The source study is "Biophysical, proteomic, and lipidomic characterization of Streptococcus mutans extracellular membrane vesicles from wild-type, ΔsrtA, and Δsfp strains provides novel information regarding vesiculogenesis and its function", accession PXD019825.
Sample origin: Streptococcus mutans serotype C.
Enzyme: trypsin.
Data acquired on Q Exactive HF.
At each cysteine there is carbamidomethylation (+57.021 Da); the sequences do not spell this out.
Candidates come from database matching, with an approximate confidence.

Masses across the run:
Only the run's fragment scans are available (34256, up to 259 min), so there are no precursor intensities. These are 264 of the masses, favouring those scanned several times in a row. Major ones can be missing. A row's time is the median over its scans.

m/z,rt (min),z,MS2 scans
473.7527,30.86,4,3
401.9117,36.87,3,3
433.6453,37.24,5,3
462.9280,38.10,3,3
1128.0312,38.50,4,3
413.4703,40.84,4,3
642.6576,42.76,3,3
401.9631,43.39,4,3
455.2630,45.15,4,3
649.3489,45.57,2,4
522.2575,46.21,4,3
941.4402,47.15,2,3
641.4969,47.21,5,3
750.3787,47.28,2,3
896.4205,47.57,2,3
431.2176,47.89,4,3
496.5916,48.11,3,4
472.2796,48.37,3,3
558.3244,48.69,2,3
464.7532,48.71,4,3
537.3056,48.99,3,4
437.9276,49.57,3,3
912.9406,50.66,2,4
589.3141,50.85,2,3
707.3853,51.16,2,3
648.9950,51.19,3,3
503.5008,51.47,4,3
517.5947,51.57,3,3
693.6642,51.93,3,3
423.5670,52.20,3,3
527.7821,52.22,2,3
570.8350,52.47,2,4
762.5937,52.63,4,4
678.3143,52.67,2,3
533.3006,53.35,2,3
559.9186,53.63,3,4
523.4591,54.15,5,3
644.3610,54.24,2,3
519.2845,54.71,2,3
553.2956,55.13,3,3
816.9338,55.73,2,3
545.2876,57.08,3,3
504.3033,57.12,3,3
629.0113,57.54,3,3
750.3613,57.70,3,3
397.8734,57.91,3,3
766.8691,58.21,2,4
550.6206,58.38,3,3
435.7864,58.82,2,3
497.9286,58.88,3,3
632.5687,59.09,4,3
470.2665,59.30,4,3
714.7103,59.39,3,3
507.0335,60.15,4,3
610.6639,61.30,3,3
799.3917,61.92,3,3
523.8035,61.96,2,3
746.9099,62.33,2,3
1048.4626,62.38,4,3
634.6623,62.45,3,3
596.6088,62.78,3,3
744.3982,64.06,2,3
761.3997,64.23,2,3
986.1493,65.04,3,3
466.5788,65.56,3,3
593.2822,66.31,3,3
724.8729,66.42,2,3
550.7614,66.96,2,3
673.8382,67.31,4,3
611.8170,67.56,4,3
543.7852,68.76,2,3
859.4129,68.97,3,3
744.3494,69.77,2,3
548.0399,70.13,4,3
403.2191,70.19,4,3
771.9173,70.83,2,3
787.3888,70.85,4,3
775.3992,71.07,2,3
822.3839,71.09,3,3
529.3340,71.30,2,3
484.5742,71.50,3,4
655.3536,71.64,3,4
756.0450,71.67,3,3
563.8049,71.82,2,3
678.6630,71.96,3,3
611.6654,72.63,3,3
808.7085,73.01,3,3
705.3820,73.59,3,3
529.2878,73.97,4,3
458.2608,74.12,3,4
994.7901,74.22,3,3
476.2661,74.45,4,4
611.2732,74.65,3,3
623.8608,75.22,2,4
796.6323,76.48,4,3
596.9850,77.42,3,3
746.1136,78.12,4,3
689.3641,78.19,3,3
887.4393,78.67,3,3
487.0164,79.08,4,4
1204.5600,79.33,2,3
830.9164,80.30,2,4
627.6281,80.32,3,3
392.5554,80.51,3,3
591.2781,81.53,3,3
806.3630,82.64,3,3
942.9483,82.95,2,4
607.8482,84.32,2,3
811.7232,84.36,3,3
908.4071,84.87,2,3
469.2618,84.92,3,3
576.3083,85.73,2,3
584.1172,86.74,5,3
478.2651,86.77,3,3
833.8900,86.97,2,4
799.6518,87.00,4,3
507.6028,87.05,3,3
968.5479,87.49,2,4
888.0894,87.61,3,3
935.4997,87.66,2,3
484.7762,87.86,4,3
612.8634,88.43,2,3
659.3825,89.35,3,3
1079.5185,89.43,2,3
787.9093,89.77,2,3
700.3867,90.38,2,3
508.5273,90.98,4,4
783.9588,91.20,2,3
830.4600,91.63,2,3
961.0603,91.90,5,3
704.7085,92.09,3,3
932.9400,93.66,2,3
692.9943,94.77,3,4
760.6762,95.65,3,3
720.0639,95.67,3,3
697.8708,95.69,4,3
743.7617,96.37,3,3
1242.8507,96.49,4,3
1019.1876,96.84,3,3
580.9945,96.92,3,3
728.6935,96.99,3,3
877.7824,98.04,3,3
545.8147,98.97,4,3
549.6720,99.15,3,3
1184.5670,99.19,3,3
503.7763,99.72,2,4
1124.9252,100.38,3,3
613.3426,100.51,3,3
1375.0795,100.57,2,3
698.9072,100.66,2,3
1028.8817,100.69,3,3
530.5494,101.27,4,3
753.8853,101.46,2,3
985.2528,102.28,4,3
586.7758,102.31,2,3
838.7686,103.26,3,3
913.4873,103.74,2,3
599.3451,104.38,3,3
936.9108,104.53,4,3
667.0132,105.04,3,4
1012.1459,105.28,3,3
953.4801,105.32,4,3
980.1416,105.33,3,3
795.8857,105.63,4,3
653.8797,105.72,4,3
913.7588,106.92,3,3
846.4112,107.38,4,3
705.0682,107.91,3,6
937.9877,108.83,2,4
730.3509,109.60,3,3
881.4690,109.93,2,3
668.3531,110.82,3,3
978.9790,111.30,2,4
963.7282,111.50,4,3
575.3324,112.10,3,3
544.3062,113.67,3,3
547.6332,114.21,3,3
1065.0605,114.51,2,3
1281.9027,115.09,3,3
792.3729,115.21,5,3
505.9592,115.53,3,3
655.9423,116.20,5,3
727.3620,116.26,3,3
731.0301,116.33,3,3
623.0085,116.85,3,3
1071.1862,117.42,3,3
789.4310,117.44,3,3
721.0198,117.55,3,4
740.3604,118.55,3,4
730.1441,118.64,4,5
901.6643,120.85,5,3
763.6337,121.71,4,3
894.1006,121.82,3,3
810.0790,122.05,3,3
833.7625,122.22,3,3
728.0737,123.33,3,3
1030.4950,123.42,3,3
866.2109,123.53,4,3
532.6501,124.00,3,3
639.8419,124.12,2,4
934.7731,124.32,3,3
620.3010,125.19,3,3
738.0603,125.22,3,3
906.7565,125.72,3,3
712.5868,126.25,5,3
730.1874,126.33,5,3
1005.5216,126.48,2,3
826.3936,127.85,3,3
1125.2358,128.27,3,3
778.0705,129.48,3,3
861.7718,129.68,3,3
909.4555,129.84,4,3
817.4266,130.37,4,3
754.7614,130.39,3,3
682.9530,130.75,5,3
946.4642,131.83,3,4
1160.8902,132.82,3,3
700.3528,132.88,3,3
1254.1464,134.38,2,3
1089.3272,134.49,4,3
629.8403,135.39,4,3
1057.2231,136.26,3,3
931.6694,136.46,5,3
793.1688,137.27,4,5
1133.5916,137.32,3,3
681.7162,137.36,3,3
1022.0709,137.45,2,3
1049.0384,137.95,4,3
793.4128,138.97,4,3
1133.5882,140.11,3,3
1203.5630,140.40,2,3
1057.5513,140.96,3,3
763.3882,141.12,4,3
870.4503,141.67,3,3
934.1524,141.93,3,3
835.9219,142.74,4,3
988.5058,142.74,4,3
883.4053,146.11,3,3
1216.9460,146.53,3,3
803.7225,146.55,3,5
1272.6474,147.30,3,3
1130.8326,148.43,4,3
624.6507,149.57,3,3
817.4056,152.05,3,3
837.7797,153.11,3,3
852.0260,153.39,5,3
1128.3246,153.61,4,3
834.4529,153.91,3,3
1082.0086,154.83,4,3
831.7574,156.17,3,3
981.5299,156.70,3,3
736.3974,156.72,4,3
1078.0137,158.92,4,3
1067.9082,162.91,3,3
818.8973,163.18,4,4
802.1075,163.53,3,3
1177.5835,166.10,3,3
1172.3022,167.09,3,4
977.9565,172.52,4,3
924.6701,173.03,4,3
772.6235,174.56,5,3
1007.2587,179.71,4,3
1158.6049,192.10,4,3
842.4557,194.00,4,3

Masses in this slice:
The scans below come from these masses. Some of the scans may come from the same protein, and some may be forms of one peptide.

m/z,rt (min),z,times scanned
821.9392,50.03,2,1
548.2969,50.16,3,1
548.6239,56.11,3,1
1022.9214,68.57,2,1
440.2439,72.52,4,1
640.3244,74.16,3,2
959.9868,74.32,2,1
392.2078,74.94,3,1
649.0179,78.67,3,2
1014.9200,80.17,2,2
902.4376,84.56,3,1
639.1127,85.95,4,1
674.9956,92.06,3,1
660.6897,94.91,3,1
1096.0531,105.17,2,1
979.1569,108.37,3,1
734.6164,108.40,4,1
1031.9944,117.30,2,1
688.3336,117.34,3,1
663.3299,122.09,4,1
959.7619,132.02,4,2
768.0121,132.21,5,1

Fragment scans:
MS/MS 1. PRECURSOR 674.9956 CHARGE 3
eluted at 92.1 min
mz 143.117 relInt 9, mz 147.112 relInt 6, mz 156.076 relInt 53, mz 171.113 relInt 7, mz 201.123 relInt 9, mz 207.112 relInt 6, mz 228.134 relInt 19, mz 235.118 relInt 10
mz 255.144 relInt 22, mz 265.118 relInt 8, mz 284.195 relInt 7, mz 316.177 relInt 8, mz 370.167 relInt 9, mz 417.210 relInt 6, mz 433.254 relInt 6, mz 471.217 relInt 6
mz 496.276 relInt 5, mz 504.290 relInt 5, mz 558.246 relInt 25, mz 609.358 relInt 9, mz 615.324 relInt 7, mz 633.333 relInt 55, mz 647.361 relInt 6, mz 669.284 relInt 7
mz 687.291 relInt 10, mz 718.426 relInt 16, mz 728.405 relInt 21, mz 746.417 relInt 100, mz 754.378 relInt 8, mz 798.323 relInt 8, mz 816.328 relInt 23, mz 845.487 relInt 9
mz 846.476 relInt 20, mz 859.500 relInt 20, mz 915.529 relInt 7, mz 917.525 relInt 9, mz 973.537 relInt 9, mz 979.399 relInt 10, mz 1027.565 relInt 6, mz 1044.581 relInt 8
Peak annotations: 156.08 y1, 255.14 y2, 370.17 y3, 471.22 y4, 558.25 y5, 687.29 y6, 816.33 y7, 979.40 y8, 235.12 b2, 433.25 b4, 504.29 b5, 633.33 b6, 746.42 b7, 859.50 b8, 973.54 b9, 1044.58 b10, 669.28 y6-H2O, 798.32 y7-H2O, 316.18 b3-H2O, 615.32 b6-H2O, 728.41 b7-H2O, 718.43 a7, 143.12 VA-CO internal, 171.11 VA internal, 228.13 IN internal, 496.28 PVVAE internal, 609.36 PVVAEI internal
Candidates:
1. HPVVAEIINAYEESTDVH (0.99)
Protein: PhoH-like protein (IGS65_000655, A0AAX1K2P1)

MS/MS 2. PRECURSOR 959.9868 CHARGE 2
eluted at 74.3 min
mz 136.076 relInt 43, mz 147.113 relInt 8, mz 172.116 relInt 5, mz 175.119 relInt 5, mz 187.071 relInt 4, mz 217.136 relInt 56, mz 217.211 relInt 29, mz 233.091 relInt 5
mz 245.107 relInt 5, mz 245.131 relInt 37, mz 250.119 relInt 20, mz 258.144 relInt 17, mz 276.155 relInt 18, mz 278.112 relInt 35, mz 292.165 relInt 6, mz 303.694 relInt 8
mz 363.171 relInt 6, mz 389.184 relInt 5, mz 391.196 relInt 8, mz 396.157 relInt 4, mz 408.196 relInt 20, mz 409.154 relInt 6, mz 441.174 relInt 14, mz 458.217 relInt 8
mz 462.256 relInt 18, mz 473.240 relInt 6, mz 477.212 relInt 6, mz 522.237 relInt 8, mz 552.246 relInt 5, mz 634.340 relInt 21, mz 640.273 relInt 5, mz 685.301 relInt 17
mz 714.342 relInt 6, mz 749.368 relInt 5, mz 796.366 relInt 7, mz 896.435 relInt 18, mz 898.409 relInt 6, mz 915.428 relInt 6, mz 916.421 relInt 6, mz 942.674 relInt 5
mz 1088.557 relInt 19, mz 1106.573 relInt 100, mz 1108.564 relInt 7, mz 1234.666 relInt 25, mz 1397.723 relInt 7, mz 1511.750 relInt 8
Peak annotations: 147.11 y1, 276.16 y2, 462.26 y4, 634.34 y6, 749.37 y7, 896.44 y8, 1106.57 y10, 1234.67 y11, 1397.72 y12, 245.13 b2, 408.20 b3, 522.24 b4, 685.30 b5, 258.14 y2-H2O, 1088.56 y10-H2O, 796.37 b6-NH3, 217.14 a2, 187.07 DA internal, 250.12 YN-CO internal, 278.11 YN internal, 292.17 YK internal, 391.20 LYN internal, 441.17 YNY internal, 473.24 PIFD internal, 136.08 Imm-Y
Candidates:
1. MLYNYKPIFDATSVEK (0.99)
Protein: Glutamyl-tRNA(Gln) amidotransferase subunit A (gatA, Q8DSG5)

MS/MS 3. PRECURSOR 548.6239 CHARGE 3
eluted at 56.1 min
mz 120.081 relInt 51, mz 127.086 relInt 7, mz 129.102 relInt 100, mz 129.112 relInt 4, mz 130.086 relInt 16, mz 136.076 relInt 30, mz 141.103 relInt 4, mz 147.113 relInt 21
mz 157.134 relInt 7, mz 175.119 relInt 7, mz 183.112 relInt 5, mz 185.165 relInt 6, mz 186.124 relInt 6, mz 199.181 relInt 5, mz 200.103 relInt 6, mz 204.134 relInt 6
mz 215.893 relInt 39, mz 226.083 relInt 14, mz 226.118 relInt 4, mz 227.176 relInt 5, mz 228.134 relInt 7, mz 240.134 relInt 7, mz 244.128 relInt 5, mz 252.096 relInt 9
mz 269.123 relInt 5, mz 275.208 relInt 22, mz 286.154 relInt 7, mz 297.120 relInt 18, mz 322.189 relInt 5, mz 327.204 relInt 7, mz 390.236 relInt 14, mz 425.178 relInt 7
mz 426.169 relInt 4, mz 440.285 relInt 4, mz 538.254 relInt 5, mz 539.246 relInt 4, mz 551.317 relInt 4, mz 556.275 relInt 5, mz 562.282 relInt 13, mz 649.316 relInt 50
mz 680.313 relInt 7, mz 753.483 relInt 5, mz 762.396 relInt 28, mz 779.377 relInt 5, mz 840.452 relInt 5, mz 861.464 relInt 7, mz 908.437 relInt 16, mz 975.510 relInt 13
Peak annotations: 147.11 y1, 275.21 y2, 390.24 y3, 562.28 y5, 649.32 y6, 762.40 y7, 861.46 y8, 975.51 y9, 556.28 b5, 129.10 y1-H2O, 130.09 y1-NH3, 244.13 y4-H2O++, 226.08 b2-H2O, 297.12 b3-H2O, 425.18 b4-H2O, 426.17 b4-NH3, 538.25 b5-H2O, 539.25 b5-NH3, 327.20 LNV internal, 440.29 LLNV internal
Candidates:
1. ENAQLLNVISGN(deam)DKK (0.98)
Protein: Glutamyl-tRNA(Gln) amidotransferase subunit A (gatA, Q8DSG5)

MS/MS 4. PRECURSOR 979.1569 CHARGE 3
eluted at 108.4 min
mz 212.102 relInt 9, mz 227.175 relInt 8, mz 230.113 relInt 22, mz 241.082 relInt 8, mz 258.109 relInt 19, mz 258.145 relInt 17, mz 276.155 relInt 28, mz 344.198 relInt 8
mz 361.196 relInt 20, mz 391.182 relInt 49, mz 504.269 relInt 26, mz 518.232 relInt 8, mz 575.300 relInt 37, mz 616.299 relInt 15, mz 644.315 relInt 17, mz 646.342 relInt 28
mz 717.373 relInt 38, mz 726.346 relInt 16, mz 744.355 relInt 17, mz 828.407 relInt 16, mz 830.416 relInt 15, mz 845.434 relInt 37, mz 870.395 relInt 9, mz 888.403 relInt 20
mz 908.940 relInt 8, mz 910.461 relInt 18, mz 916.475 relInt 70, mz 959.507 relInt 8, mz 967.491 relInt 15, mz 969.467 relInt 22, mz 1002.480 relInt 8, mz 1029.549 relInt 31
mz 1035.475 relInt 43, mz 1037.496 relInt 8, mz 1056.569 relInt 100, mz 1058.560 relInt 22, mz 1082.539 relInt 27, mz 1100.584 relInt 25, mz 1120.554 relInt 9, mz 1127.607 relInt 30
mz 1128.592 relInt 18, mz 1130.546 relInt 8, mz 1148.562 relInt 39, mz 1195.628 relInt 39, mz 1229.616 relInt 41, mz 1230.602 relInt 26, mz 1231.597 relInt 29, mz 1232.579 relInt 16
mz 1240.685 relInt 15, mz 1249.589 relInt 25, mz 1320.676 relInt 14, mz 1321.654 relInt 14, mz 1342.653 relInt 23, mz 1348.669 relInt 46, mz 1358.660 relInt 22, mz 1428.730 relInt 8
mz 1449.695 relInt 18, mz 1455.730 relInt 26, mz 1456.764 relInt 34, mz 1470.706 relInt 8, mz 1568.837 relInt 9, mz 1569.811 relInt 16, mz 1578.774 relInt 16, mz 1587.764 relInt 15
Peak annotations: 276.16 y2, 391.18 y3, 504.27 y4, 575.30 y5, 646.34 y6, 717.37 y7, 845.43 y8, 916.48 y9, 1029.55 y10, 1100.58 y11, 1229.62 y12, 1358.66 y13, 1587.76 y15, 744.36 b6, 888.40 b8, 1035.48 b9, 518.23 b9++, 1148.56 b10, 1249.59 b11, 1348.67 b12, 1449.70 b13, 258.15 y2-H2O, 828.41 y8-NH3, 726.35 b6-H2O, 870.40 b8-H2O, 1130.55 b10-H2O, 1231.60 b11-H2O, 1232.58 b11-NH3, 616.30 b11-H2O++, 1037.50 b19-NH3++, 1321.65 b25-H2O++, 1120.55 a10, 1320.68 a12, 212.10 TQ-H2O internal, 230.11 TQ internal, 258.11 QE internal
Candidates:
1. EREETVGSFITVTQEEALAQAAAIDEK (0.99)
Protein: Glutamyl-tRNA(Gln) amidotransferase subunit A (gatA, Q8DSG5)

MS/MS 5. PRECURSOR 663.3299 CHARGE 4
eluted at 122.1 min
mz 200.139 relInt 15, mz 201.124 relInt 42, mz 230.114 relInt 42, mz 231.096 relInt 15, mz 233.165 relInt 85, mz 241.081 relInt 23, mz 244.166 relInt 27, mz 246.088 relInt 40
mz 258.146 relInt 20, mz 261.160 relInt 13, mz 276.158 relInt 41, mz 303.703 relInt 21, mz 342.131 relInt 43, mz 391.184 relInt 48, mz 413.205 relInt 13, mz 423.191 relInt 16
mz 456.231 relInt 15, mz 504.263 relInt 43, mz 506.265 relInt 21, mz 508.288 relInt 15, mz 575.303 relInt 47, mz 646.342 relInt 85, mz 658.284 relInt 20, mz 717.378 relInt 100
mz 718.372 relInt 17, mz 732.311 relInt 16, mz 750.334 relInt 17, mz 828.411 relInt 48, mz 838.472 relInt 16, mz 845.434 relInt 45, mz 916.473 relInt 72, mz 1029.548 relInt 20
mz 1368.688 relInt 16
Compared with scan 4, this peptide measures about 285.16 Da lighter. Shared peaks include that scan's y3, y4, y5, y6, y7, y8, y9 and y10. Shifted by that mass: scan 4's b9 to 750.33 (b7 here).
Peak annotations: 276.16 y2, 391.18 y3, 504.26 y4, 575.30 y5, 646.34 y6, 717.38 y7, 845.43 y8, 916.47 y9, 1029.55 y10, 750.33 b7, 258.15 y2-H2O, 828.41 y8-NH3, 241.08 b2-H2O, 342.13 b3-H2O, 732.31 b7-H2O, 231.10 a2, 201.12 TV internal, 230.11 TQ internal, 233.17 FI-CO internal, 261.16 FI internal
Candidates:
1. EETVGSFITVTQEEALAQAAAIDEK (0.90)
Protein: Glutamyl-tRNA(Gln) amidotransferase subunit A (gatA, Q8DSG5)

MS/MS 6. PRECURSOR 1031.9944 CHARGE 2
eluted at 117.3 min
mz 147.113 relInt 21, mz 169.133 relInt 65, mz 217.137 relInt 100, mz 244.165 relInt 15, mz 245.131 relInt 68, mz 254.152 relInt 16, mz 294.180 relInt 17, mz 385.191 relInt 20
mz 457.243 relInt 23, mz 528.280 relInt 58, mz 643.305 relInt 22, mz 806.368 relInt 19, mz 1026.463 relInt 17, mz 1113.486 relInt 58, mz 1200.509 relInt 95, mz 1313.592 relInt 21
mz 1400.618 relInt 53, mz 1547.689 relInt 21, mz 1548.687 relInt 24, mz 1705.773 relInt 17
Peak annotations: 147.11 y1, 294.18 y2, 457.24 y3, 528.28 y4, 643.31 y5, 806.37 y6, 1026.46 y8, 1113.49 y9, 1200.51 y10, 1313.59 y11, 1400.62 y12, 1547.69 y13, 1705.77 y15, 245.13 b2, 217.14 a2, 1548.69 y13 13C
Candidates:
1. IMLGTFSLSSGYYDAYFK (0.99)
Protein: Glutamyl-tRNA(Gln) amidotransferase subunit A (gatA, Q8DSG5)

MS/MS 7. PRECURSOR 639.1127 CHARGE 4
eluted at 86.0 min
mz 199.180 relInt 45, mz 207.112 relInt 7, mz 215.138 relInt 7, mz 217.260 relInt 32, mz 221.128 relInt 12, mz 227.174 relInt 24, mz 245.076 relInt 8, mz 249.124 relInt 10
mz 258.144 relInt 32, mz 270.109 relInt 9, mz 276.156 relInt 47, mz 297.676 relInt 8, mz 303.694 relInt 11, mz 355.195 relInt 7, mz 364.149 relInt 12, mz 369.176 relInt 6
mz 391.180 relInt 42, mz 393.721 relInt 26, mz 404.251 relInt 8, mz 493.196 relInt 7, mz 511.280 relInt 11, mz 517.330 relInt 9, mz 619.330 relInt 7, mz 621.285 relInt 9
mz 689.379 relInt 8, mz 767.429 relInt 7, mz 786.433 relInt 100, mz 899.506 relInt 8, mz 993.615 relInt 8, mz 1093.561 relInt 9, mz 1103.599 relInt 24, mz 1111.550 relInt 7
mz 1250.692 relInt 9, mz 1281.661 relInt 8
Peak annotations: 276.16 y2, 404.25 y3, 517.33 y4, 689.38 y6, 786.43 y7, 393.72 y7++, 899.51 y8, 1103.60 y10, 227.17 b2, 993.62 b9, 1250.69 b12, 258.14 y2-H2O, 199.18 a2, 215.14 LT internal, 270.11 PGD internal
Candidates:
1. IILTRPAVEAGESLGFLPGDLKEK (0.90)
Protein: PhoH-like protein (IGS65_000655, A0AAX1K2P1)

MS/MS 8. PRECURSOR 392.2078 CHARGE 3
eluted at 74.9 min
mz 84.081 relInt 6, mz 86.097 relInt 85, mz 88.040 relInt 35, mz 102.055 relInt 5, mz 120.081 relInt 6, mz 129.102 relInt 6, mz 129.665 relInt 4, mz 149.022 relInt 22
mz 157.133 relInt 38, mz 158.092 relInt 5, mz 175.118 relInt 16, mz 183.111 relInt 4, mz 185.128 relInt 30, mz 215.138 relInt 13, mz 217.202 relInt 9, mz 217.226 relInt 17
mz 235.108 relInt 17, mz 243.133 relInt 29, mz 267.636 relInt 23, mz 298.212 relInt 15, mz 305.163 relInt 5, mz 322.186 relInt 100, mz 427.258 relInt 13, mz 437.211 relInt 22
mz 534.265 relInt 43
Peak annotations: 175.12 y1, 322.19 y2, 437.21 y3, 534.27 y4, 267.64 y4++, 185.13 b2, 298.21 b3, 427.26 b4, 158.09 y1-NH3, 305.16 y2-NH3, 157.13 a2, 215.14 LE-CO internal, 243.13 LE internal, 86.10 Imm-L/I, 88.04 Imm-D, 102.06 Imm-E, 120.08 Imm-F
Candidates:
1. ALLEVDPDFR (0.99)
Protein: Small ribosomal subunit protein uS9 (rpsI, Q8DW97)

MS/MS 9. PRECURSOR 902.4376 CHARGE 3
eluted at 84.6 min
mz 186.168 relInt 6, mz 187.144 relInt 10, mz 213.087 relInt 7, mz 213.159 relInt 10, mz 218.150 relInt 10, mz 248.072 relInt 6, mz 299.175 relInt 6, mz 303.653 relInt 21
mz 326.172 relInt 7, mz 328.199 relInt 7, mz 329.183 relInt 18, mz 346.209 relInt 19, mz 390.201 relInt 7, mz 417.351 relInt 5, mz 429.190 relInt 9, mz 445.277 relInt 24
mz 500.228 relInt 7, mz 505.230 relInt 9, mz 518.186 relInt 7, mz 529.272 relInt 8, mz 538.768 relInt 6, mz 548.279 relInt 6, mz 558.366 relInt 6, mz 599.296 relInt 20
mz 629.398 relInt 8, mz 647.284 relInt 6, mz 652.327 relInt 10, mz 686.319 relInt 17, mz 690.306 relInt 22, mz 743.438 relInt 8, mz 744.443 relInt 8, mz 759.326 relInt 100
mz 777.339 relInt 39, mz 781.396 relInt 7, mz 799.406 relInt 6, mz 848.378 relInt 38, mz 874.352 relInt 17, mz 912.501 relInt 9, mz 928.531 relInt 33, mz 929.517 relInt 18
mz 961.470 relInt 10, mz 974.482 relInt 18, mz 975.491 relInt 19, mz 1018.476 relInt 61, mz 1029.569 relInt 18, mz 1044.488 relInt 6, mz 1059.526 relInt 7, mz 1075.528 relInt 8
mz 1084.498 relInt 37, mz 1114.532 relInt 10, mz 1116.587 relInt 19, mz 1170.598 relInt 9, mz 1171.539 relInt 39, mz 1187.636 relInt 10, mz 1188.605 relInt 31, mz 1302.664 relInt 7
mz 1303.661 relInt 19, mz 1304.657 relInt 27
Peak annotations: 390.20 y3, 505.23 y4, 690.31 y6, 777.34 y7, 848.38 y8, 961.47 y9, 1018.48 y10, 1188.61 y12, 429.19 b4, 500.23 b5, 599.30 b6, 686.32 b7, 799.41 b8, 912.50 b9, 759.33 y7-H2O, 1170.60 y12-H2O, 781.40 b8-H2O, 329.18 GLAS internal
Candidates:
1. SFGHAVSILSDGGTGMGLGLASGQDNEK (0.90)
Protein: LPXTG cell wall anchor domain-containing protein (IGS65_002790, A0AAX1K404)
Likely interfering peptide: VIPDAPHETLLTLDASTGQNALVQAK [z=3] - 213.16 b2, 218.15 y2, 346.21 y3, 445.28 y4, 558.37 y5, 629.40 y6, 928.53 y9, 1029.57 y10, 1187.64 y12, 1302.66 y13

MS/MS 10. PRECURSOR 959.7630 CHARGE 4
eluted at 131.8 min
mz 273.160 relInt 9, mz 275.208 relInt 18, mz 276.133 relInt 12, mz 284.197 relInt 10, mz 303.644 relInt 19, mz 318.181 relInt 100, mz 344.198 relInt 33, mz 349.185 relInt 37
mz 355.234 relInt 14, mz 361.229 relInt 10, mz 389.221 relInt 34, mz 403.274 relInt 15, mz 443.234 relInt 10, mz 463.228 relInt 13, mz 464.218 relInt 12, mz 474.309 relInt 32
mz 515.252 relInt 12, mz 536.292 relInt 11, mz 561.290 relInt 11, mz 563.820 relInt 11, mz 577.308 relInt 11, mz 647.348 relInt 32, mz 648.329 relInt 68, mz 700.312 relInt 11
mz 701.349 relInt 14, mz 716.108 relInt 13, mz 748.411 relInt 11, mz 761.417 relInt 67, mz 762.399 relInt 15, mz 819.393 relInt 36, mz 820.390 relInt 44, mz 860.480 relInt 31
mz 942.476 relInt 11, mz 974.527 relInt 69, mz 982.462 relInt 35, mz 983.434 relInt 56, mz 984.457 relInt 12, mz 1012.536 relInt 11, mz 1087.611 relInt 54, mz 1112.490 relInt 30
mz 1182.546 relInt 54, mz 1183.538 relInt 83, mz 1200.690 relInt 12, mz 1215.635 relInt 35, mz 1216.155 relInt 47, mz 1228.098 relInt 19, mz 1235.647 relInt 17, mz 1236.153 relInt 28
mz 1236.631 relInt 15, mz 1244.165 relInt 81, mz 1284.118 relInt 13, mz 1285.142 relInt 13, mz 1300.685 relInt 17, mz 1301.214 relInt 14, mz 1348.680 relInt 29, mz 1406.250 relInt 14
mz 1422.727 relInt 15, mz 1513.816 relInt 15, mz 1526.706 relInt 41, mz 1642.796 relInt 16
Peak annotations: 275.21 y2, 561.29 y5, 648.33 y6, 761.42 y7, 860.48 y8, 974.53 y9, 1087.61 y10, 1200.69 y11, 1513.82 y14, 1215.64 y22++, 1244.17 y23++, 1300.69 y24++, 318.18 b3, 1236.63 b12, 748.41 y14-H2O++, 1235.65 y23-NH3++, 1422.73 b27-H2O++, 276.13 AFG internal, 284.20 GLI internal, 355.23 QLL internal, 1236.15 y23-NH3++ 13C
Candidates:
1. FGLIAFGSSLDQIGPFSQTVKENAQLLNVISGNDKK (0.90)
Protein: Glutamyl-tRNA(Gln) amidotransferase subunit A (gatA, Q8DSG5)

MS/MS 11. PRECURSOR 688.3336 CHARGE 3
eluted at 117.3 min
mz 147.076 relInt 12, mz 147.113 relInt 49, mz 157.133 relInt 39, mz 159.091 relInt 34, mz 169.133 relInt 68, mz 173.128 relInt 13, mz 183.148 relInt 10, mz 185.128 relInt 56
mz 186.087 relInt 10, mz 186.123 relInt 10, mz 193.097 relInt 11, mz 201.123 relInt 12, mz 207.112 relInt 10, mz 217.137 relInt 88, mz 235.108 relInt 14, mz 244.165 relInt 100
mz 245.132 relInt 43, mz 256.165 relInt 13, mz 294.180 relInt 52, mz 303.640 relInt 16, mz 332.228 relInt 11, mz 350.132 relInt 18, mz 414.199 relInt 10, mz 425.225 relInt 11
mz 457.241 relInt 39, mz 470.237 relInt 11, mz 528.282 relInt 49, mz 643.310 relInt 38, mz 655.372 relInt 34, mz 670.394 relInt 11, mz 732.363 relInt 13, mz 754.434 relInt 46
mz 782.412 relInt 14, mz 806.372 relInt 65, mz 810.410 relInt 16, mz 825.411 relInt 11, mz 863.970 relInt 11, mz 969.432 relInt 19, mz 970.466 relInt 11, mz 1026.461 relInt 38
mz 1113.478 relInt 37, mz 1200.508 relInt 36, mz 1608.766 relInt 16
Same neutral mass as scan 6, in a different charge state and at about the same time. Shared peaks include that scan's y2, y3, y4, y5, y6, y8, y9 and y10.
Peak annotations: 147.11 y1, 294.18 y2, 457.24 y3, 528.28 y4, 643.31 y5, 806.37 y6, 969.43 y7, 1026.46 y8, 1113.48 y9, 1200.51 y10, 245.13 b2, 732.36 b7-H2O, 217.14 a2, 173.13 SL-CO internal, 201.12 SL internal, 207.11 FS-CO internal, 235.11 FS internal, 350.13 YDA internal
Candidates:
1. IMLGTFSLSSGYYDAYFK (0.99)
Protein: Glutamyl-tRNA(Gln) amidotransferase subunit A (gatA, Q8DSG5)

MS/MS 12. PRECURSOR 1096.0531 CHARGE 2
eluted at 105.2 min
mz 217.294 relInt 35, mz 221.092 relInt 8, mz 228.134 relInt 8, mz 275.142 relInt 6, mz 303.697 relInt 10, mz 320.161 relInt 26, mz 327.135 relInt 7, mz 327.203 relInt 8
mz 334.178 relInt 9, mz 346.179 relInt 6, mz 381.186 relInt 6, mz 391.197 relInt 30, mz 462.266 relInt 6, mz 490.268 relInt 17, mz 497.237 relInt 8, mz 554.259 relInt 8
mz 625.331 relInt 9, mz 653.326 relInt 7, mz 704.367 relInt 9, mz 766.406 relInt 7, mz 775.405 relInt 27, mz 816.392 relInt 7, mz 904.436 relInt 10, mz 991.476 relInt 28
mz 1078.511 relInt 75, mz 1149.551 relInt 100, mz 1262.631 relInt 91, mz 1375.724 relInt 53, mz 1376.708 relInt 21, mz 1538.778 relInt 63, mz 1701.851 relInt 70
Peak annotations: 704.37 y6, 775.41 y7, 991.48 y9, 1078.51 y10, 1149.55 y11, 1262.63 y12, 1375.72 y13, 1538.78 y14, 1701.85 y15, 221.09 b2, 320.16 b3, 391.20 b4, 490.27 b5, 653.33 b6, 816.39 b7, 625.33 a6, 228.13 NL internal, 327.14 YY internal, 327.20 GVAV internal, 334.18 AVY internal, 497.24 AVYY internal
Candidates:
1. YGVAVYYIIASSEASSNLQR (0.99)
Protein: Glutamyl-tRNA(Gln) amidotransferase subunit A (gatA, Q8DSG5)

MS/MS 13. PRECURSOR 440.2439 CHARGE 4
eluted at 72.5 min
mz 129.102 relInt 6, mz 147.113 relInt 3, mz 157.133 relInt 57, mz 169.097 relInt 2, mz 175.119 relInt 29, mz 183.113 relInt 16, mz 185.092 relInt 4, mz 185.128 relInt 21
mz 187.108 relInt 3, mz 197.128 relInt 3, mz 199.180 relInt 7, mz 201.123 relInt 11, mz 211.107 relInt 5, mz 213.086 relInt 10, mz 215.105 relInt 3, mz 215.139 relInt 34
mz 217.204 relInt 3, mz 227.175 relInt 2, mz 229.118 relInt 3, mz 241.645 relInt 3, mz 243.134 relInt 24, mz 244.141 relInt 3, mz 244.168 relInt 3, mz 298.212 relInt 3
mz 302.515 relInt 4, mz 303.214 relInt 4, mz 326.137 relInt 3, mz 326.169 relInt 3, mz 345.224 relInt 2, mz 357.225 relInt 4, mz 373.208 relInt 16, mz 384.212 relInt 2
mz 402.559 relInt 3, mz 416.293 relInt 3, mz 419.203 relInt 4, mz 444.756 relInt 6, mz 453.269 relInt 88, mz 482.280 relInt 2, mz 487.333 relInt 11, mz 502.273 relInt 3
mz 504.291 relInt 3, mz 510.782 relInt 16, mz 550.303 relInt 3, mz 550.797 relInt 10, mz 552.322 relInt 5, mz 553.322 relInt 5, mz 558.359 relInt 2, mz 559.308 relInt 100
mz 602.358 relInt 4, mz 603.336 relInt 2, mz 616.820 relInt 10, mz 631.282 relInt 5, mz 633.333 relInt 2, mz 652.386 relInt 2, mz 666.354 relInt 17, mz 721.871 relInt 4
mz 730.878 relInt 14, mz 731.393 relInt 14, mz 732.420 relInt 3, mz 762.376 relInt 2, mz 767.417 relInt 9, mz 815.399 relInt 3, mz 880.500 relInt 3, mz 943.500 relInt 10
Relative to scan 8, this peptide measures about 583.34 Da heavier. The peaks in common include that scan's b2, b3 and y1. Shifted by that mass, divided by the ion's charge: scan 8's y4++ to 559.31 (y9++ here).
Peak annotations: 175.12 y1, 303.21 y2, 416.29 y3, 487.33 y4, 244.17 y4++, 602.36 y5, 453.27 y7++, 302.52 y7+++, 510.78 y8++, 559.31 y9++, 373.21 y9+++, 616.82 y10++, 666.35 y11++, 730.88 y12++, 185.13 b2, 298.21 b3, 444.76 y7-NH3++, 502.27 y8-NH3++, 550.30 y9-H2O++, 550.80 y9-NH3++, 721.87 y12-H2O++, 157.13 a2, 185.09 DP-CO internal, 199.18 LL-CO internal, 201.12 EV-CO internal, 211.11 EV-H2O internal, 213.09 DP internal, 215.14 LE-CO internal, 227.18 LL internal, 229.12 EV internal, 243.13 LE internal, 419.20 DFR internal, 631.28 PDFRD internal
Candidates:
1. ALLEVDPDFRDALKR (0.99)
Protein: Small ribosomal subunit protein uS9 (rpsI, Q8DW97)

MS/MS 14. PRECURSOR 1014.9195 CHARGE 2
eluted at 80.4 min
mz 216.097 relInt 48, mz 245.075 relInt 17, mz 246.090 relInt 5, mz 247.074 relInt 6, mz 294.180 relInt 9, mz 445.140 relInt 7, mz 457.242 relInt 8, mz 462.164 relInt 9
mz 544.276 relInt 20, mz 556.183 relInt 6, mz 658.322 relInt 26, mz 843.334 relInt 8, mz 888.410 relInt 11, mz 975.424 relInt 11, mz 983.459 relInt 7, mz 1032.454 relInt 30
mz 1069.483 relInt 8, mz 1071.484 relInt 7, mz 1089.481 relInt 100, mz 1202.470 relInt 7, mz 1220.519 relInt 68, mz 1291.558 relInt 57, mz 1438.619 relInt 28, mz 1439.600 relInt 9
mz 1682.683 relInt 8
Peak annotations: 294.18 y2, 457.24 y3, 544.28 y4, 658.32 y5, 888.41 y7, 1032.45 y9, 1089.48 y10, 1220.52 y11, 1291.56 y12, 1438.62 y13, 1682.68 y15, 216.10 b2, 462.16 b4, 1071.48 y10-H2O, 445.14 b4-NH3, 245.08 DE internal, 246.09 NM internal, 247.07 MD internal
Candidates:
1. TNMDEFAMGGSTENSYFK (0.99)
Protein: Glutamyl-tRNA(Gln) amidotransferase subunit A (gatA, Q8DSG5)

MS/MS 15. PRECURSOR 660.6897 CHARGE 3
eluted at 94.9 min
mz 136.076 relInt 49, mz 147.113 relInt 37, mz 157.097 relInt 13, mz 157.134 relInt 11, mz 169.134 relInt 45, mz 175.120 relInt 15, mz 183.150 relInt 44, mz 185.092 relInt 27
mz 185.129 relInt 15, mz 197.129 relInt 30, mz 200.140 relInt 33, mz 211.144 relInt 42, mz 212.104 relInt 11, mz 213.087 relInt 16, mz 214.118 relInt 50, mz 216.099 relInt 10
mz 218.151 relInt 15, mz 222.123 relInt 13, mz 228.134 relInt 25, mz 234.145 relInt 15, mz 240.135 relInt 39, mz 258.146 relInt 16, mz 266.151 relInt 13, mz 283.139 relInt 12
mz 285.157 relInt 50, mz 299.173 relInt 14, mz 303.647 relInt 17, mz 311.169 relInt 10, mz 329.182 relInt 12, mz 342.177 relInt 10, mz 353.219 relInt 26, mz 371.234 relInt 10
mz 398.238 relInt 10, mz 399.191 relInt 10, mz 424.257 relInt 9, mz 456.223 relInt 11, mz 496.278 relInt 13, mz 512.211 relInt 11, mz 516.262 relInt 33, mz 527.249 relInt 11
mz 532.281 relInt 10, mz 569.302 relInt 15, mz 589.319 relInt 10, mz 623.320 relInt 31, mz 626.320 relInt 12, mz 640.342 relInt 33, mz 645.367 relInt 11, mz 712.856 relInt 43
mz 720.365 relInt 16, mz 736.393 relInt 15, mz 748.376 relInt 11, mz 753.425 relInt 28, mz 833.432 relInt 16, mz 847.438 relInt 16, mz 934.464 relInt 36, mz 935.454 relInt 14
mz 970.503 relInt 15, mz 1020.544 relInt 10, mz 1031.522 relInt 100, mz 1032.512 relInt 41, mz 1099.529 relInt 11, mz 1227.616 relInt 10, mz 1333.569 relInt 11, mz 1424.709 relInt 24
Peak annotations: 147.11 y1, 748.38 y6, 847.44 y7, 934.46 y8, 1031.52 y9, 516.26 y9++, 228.13 b2, 342.18 b3, 456.22 b4, 569.30 b5, 640.34 b6, 753.43 b7, 258.15 y2-NH3, 623.32 b6-NH3, 736.39 b7-NH3, 200.14 a2, 299.17 NIA internal, 399.19 PSVD internal, 527.25 PSVDQ internal
Candidates:
1. NINNIAIPVPSVDQVMQK (0.98)
Protein: LPXTG cell wall anchor domain-containing protein (IGS65_002790, A0AAX1K404)

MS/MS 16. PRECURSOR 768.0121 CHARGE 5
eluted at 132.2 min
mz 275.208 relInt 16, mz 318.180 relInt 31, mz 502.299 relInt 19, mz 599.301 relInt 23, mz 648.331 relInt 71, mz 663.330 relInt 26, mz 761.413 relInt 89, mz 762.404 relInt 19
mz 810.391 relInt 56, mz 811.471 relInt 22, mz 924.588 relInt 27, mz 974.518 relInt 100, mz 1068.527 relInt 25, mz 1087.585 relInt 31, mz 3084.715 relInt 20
Same neutral mass as scan 10, in a different charge state and at about the same time. Shared peaks include that scan's b3, y2, y6, y7 and y9.
Peak annotations: 275.21 y2, 648.33 y6, 761.41 y7, 974.52 y9, 318.18 b3, 502.30 b5
Candidates:
1. FGLIAFGSSLDQIGPFSQTVKENAQLLNVISGNDKK (0.60)
2. anything else (0.40)
Protein: Glutamyl-tRNA(Gln) amidotransferase subunit A (gatA, Q8DSG5), if the peptide is right

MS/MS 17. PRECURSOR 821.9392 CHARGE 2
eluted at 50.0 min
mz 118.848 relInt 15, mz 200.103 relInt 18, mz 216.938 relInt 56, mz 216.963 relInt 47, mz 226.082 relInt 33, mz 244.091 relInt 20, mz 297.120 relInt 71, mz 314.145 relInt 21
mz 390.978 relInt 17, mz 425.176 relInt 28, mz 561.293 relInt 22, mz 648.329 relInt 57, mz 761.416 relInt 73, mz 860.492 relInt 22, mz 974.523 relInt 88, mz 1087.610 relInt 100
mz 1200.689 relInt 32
Against scan 3, the neutral mass is about 0.99 Da lighter. Moved by the same mass: scan 3's y5 to 561.29, y6 to 648.33, y7 to 761.42, y8 to 860.49, y9 to 974.52.
Peak annotations: 561.29 y5, 648.33 y6, 761.42 y7, 860.49 y8, 974.52 y9, 1087.61 y10, 1200.69 y11, 244.09 b2, 226.08 b2-H2O, 297.12 b3-H2O, 425.18 b4-H2O, 200.10 AQ internal, 314.15 NAQ internal
Candidates:
1. ENAQLLNVISGNDKK (0.99)
Protein: Glutamyl-tRNA(Gln) amidotransferase subunit A (gatA, Q8DSG5)

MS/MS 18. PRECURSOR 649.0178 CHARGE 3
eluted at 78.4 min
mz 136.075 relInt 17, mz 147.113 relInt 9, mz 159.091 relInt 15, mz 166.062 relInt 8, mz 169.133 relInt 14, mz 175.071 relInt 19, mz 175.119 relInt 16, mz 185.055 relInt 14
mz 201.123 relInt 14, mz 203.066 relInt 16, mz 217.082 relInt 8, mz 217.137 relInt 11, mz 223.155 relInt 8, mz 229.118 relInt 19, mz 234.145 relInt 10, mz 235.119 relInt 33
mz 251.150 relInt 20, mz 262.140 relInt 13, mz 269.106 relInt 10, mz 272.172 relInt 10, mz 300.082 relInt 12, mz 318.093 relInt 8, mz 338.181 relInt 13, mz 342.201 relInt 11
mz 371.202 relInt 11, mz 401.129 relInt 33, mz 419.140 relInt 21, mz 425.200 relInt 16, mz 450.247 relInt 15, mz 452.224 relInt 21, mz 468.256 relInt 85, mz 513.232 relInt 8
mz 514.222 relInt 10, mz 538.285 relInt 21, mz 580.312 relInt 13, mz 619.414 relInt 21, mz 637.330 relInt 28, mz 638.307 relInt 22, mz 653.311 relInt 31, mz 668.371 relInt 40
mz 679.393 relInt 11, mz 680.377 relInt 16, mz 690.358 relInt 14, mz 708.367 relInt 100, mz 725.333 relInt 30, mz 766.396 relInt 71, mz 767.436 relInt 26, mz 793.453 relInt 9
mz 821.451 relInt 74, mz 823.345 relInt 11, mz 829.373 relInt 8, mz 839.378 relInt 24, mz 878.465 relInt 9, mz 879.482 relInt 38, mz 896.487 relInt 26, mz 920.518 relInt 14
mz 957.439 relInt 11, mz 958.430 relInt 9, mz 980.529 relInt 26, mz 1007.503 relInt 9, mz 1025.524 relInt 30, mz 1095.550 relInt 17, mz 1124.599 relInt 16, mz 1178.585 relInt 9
Peak annotations: 147.11 y1, 234.15 y2, 371.20 y3, 468.26 y4, 668.37 y6, 767.44 y7, 896.49 y8, 1025.52 y9, 1124.60 y10, 251.15 b2, 580.31 b5, 637.33 b6, 708.37 b7, 821.45 b8, 920.52 b9, 450.25 y4-H2O, 878.47 y8-H2O, 690.36 b7-H2O, 223.16 a2, 793.45 a8, 201.12 SL internal, 217.08 ES internal, 229.12 VE internal, 235.12 PH internal, 342.20 IVE internal
Candidates:
1. HLESLGAIVEEVSLPHSK (0.99)
Protein: Glutamyl-tRNA(Gln) amidotransferase subunit A (gatA, Q8DSG5)
Likely interfering peptide: IMMHLSDQFNSWNYR [z=3] - 175.12 y1, 338.18 y2, 452.22 y3, 513.23 b4, 638.31 y4, 725.33 y5, 839.38 y6

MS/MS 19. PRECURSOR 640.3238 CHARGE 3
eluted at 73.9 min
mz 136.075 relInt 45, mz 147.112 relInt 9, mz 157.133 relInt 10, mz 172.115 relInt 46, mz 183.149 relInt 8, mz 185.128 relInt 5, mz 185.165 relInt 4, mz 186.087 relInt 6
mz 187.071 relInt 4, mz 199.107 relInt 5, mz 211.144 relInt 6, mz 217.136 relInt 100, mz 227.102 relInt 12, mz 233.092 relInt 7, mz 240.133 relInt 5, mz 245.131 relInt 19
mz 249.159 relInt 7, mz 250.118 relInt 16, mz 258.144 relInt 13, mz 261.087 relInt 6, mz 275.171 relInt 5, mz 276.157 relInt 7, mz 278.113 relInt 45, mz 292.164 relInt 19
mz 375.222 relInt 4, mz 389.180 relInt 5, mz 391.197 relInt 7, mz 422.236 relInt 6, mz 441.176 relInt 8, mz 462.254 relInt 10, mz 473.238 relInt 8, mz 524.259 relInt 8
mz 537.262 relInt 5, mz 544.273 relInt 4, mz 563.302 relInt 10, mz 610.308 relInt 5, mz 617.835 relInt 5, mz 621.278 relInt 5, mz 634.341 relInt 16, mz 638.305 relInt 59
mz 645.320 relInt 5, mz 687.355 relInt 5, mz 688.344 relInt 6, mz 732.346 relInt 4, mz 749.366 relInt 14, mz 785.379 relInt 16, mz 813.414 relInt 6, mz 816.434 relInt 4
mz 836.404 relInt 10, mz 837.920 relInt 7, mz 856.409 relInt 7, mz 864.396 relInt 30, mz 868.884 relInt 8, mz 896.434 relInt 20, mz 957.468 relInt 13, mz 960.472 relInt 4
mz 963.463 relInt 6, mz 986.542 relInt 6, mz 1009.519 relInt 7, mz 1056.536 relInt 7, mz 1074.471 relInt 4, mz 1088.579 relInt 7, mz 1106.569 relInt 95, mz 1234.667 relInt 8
Same neutral mass as scan 2, at another charge and at about the same time. The peaks in common include scan 2's y1, y2, y4, y6, y7, y8, y10 and y11.
Peak annotations: 147.11 y1, 276.16 y2, 375.22 y3, 462.25 y4, 563.30 y5, 634.34 y6, 749.37 y7, 896.43 y8, 1009.52 y9, 1106.57 y10, 1234.67 y11, 617.84 y11++, 837.92 y14++, 245.13 b2, 258.14 y2-H2O, 732.35 y7-NH3, 217.14 a2, 183.15 PI-CO internal, 187.07 DA internal, 211.14 PI internal, 250.12 YN-CO internal, 278.11 YN internal, 292.16 YK internal, 391.20 LYN internal, 441.18 YNY internal, 473.24 PIFD internal, 544.27 PIFDA internal, 645.32 PIFDAT internal, 136.08 Imm-Y
Candidates:
1. MLYNYKPIFDATSVEK (0.99)
Protein: Glutamyl-tRNA(Gln) amidotransferase subunit A (gatA, Q8DSG5)

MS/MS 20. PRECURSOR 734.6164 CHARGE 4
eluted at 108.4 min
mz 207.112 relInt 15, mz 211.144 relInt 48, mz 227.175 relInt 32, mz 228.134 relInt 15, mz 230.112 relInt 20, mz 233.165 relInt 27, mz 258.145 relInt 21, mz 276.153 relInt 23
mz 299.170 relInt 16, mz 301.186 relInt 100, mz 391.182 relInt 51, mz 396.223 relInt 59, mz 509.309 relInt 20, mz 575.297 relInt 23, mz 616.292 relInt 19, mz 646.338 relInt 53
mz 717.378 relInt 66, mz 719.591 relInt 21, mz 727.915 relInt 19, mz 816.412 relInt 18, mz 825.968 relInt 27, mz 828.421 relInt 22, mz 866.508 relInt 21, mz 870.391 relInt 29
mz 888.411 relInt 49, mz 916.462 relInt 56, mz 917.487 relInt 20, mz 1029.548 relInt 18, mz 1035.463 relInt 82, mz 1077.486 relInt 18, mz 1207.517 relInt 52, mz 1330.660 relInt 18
The same neutral mass as scan 4, in a different charge state and at about the same time. Recurring here: scan 4's b9, y2, y3, y5, y6, y7, y9 and y10.
Peak annotations: 276.15 y2, 391.18 y3, 575.30 y5, 646.34 y6, 717.38 y7, 916.46 y9, 1029.55 y10, 888.41 b8, 1035.46 b9, 1330.66 b25++, 258.15 y2-H2O, 828.42 y8-NH3, 870.39 b8-H2O, 616.29 b11-H2O++, 230.11 TQ internal
Candidates:
1. EREETVGSFITVTQEEALAQAAAIDEK (0.90)
Protein: Glutamyl-tRNA(Gln) amidotransferase subunit A (gatA, Q8DSG5)

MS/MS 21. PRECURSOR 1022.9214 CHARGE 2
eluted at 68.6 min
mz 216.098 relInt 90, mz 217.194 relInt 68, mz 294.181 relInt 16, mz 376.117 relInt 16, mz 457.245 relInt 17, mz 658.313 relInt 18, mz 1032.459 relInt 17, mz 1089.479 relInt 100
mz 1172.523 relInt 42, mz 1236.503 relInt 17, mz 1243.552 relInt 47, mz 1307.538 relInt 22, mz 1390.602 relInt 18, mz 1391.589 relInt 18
Relative to scan 14, this peptide measures about 16.00 Da heavier. Recurring here: scan 14's b2, y2, y3, y5, y9 and y10. Shifted by that mass: that scan's y11 to 1236.50, y12 to 1307.54.
Peak annotations: 294.18 y2, 457.25 y3, 658.31 y5, 1032.46 y9, 1089.48 y10, 1236.50 y11, 1307.54 y12, 216.10 b2, 1172.52 y11-CH4SO, 1243.55 y12-CH4SO, 376.12 MDE internal
Candidates:
1. TNMDEFAM(ox)GGSTENSYFK (0.90)
Protein: Glutamyl-tRNA(Gln) amidotransferase subunit A (gatA, Q8DSG5)

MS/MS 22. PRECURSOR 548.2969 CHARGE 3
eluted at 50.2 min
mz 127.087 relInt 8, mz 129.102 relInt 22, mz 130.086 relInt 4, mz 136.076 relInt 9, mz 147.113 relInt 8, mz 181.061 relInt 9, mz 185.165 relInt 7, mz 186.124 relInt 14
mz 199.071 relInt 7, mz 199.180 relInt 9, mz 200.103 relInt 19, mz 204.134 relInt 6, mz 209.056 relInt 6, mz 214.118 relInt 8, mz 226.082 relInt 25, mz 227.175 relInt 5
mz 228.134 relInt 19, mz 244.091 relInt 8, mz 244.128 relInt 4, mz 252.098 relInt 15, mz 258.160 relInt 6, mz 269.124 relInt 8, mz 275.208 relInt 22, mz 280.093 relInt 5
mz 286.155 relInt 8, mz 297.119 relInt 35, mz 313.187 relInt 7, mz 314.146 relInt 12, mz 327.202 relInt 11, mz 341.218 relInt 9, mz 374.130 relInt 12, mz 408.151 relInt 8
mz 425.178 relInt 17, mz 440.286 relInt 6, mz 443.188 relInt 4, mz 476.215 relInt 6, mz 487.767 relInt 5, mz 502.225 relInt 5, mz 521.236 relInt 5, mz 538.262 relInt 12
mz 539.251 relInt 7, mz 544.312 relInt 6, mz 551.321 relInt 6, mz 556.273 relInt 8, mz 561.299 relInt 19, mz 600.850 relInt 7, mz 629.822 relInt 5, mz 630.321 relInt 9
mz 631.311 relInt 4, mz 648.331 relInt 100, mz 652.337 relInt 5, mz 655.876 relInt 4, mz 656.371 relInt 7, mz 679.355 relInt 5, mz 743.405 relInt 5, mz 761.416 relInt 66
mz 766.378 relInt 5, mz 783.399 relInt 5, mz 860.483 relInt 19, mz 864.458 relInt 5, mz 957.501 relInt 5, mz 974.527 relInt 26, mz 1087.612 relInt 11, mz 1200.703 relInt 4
The same neutral mass as scan 17, in a different charge state and at about the same time. The peaks in common include scan 17's b2, y5, y6, y7, y8, y9, y10 and y11.
Peak annotations: 147.11 y1, 275.21 y2, 561.30 y5, 648.33 y6, 761.42 y7, 860.48 y8, 974.53 y9, 487.77 y9++, 1087.61 y10, 544.31 y10++, 1200.70 y11, 600.85 y11++, 244.09 b2, 443.19 b4, 556.27 b5, 783.40 b7, 129.10 y1-H2O, 130.09 y1-NH3, 244.13 y4-NH3++, 630.32 y6-H2O, 631.31 y6-NH3, 743.41 y7-H2O, 957.50 y9-NH3, 655.88 y12-H2O++, 656.37 y12-NH3++, 226.08 b2-H2O, 297.12 b3-H2O, 425.18 b4-H2O, 538.26 b5-H2O, 539.25 b5-NH3, 766.38 b7-NH3, 864.46 b8-H2O, 186.12 NV-CO internal, 199.18 LL-CO internal, 200.10 AQ internal, 214.12 NV internal, 227.18 LL internal, 228.13 LN internal, 313.19 AQL internal, 314.15 NAQ internal, 327.20 LNV internal, 341.22 LLN internal, 374.13 SGND internal, 440.29 LLNV internal
Candidates:
1. ENAQLLNVISGNDKK (0.99)
Protein: Glutamyl-tRNA(Gln) amidotransferase subunit A (gatA, Q8DSG5)

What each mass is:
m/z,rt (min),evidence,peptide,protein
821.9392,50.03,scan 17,ENAQLLNVISGNDKK,gatA
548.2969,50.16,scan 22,ENAQLLNVISGNDKK,gatA
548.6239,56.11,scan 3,ENAQLLNVISGN(deam)DKK,gatA
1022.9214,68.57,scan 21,TNMDEFAM(ox)GGSTENSYFK,gatA
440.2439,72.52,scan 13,ALLEVDPDFRDALKR,rpsI
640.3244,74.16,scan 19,MLYNYKPIFDATSVEK,gatA
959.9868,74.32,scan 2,MLYNYKPIFDATSVEK,gatA
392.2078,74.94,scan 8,ALLEVDPDFR,rpsI
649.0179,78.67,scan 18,HLESLGAIVEEVSLPHSK,gatA
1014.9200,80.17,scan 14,TNMDEFAMGGSTENSYFK,gatA
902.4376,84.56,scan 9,SFGHAVSILSDGGTGMGLGLASGQDNEK,LPXTG cell wall anchor domain-containing protein (A0AAX1K404)
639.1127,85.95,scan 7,IILTRPAVEAGESLGFLPGDLKEK,PhoH-like protein (A0AAX1K2P1)
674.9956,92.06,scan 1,HPVVAEIINAYEESTDVH,PhoH-like protein (A0AAX1K2P1)
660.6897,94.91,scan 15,NINNIAIPVPSVDQVMQK,LPXTG cell wall anchor domain-containing protein (A0AAX1K404)
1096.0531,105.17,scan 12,YGVAVYYIIASSEASSNLQR,gatA
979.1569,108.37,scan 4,EREETVGSFITVTQEEALAQAAAIDEK,gatA
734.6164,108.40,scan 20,EREETVGSFITVTQEEALAQAAAIDEK,gatA
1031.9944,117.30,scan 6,IMLGTFSLSSGYYDAYFK,gatA
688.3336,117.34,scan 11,IMLGTFSLSSGYYDAYFK,gatA
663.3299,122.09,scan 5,EETVGSFITVTQEEALAQAAAIDEK,gatA
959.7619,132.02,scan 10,FGLIAFGSSLDQIGPFSQTVKENAQLLNVISGNDKK,gatA
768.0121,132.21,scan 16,FGLIAFGSSLDQIGPFSQTVKENAQLLNVISGNDKK (uncertain),"gatA, if the peptide is right"

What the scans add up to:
- Scans 1 and 7: 2 peptides of PhoH-like protein (IGS65_000655, A0AAX1K2P1). These scans cover residues 162-185 and 304-321 of its 321 residues.
- Scans 2, 3, 4, 5, 6, 10, 11, 12, 14, 17, 18, 19, 20, 21 and 22: 9 peptides of Glutamyl-tRNA(Gln) amidotransferase subunit A (gatA, Q8DSG5). These scans cover residues 35-61, 93-108, 120-137, 199-234, 284-321 and 357-374 of its 488 residues. Scan 16 may belong here too.
- Scans 8 and 13: 2 peptides of Small ribosomal subunit protein uS9 (rpsI, Q8DW97). These scans cover residues 86-100 of its 130 residues.
- Scans 9 and 15: 2 peptides of LPXTG cell wall anchor domain-containing protein (IGS65_002790, A0AAX1K404). These scans cover residues 222-239 and 323-350 of its 507 residues.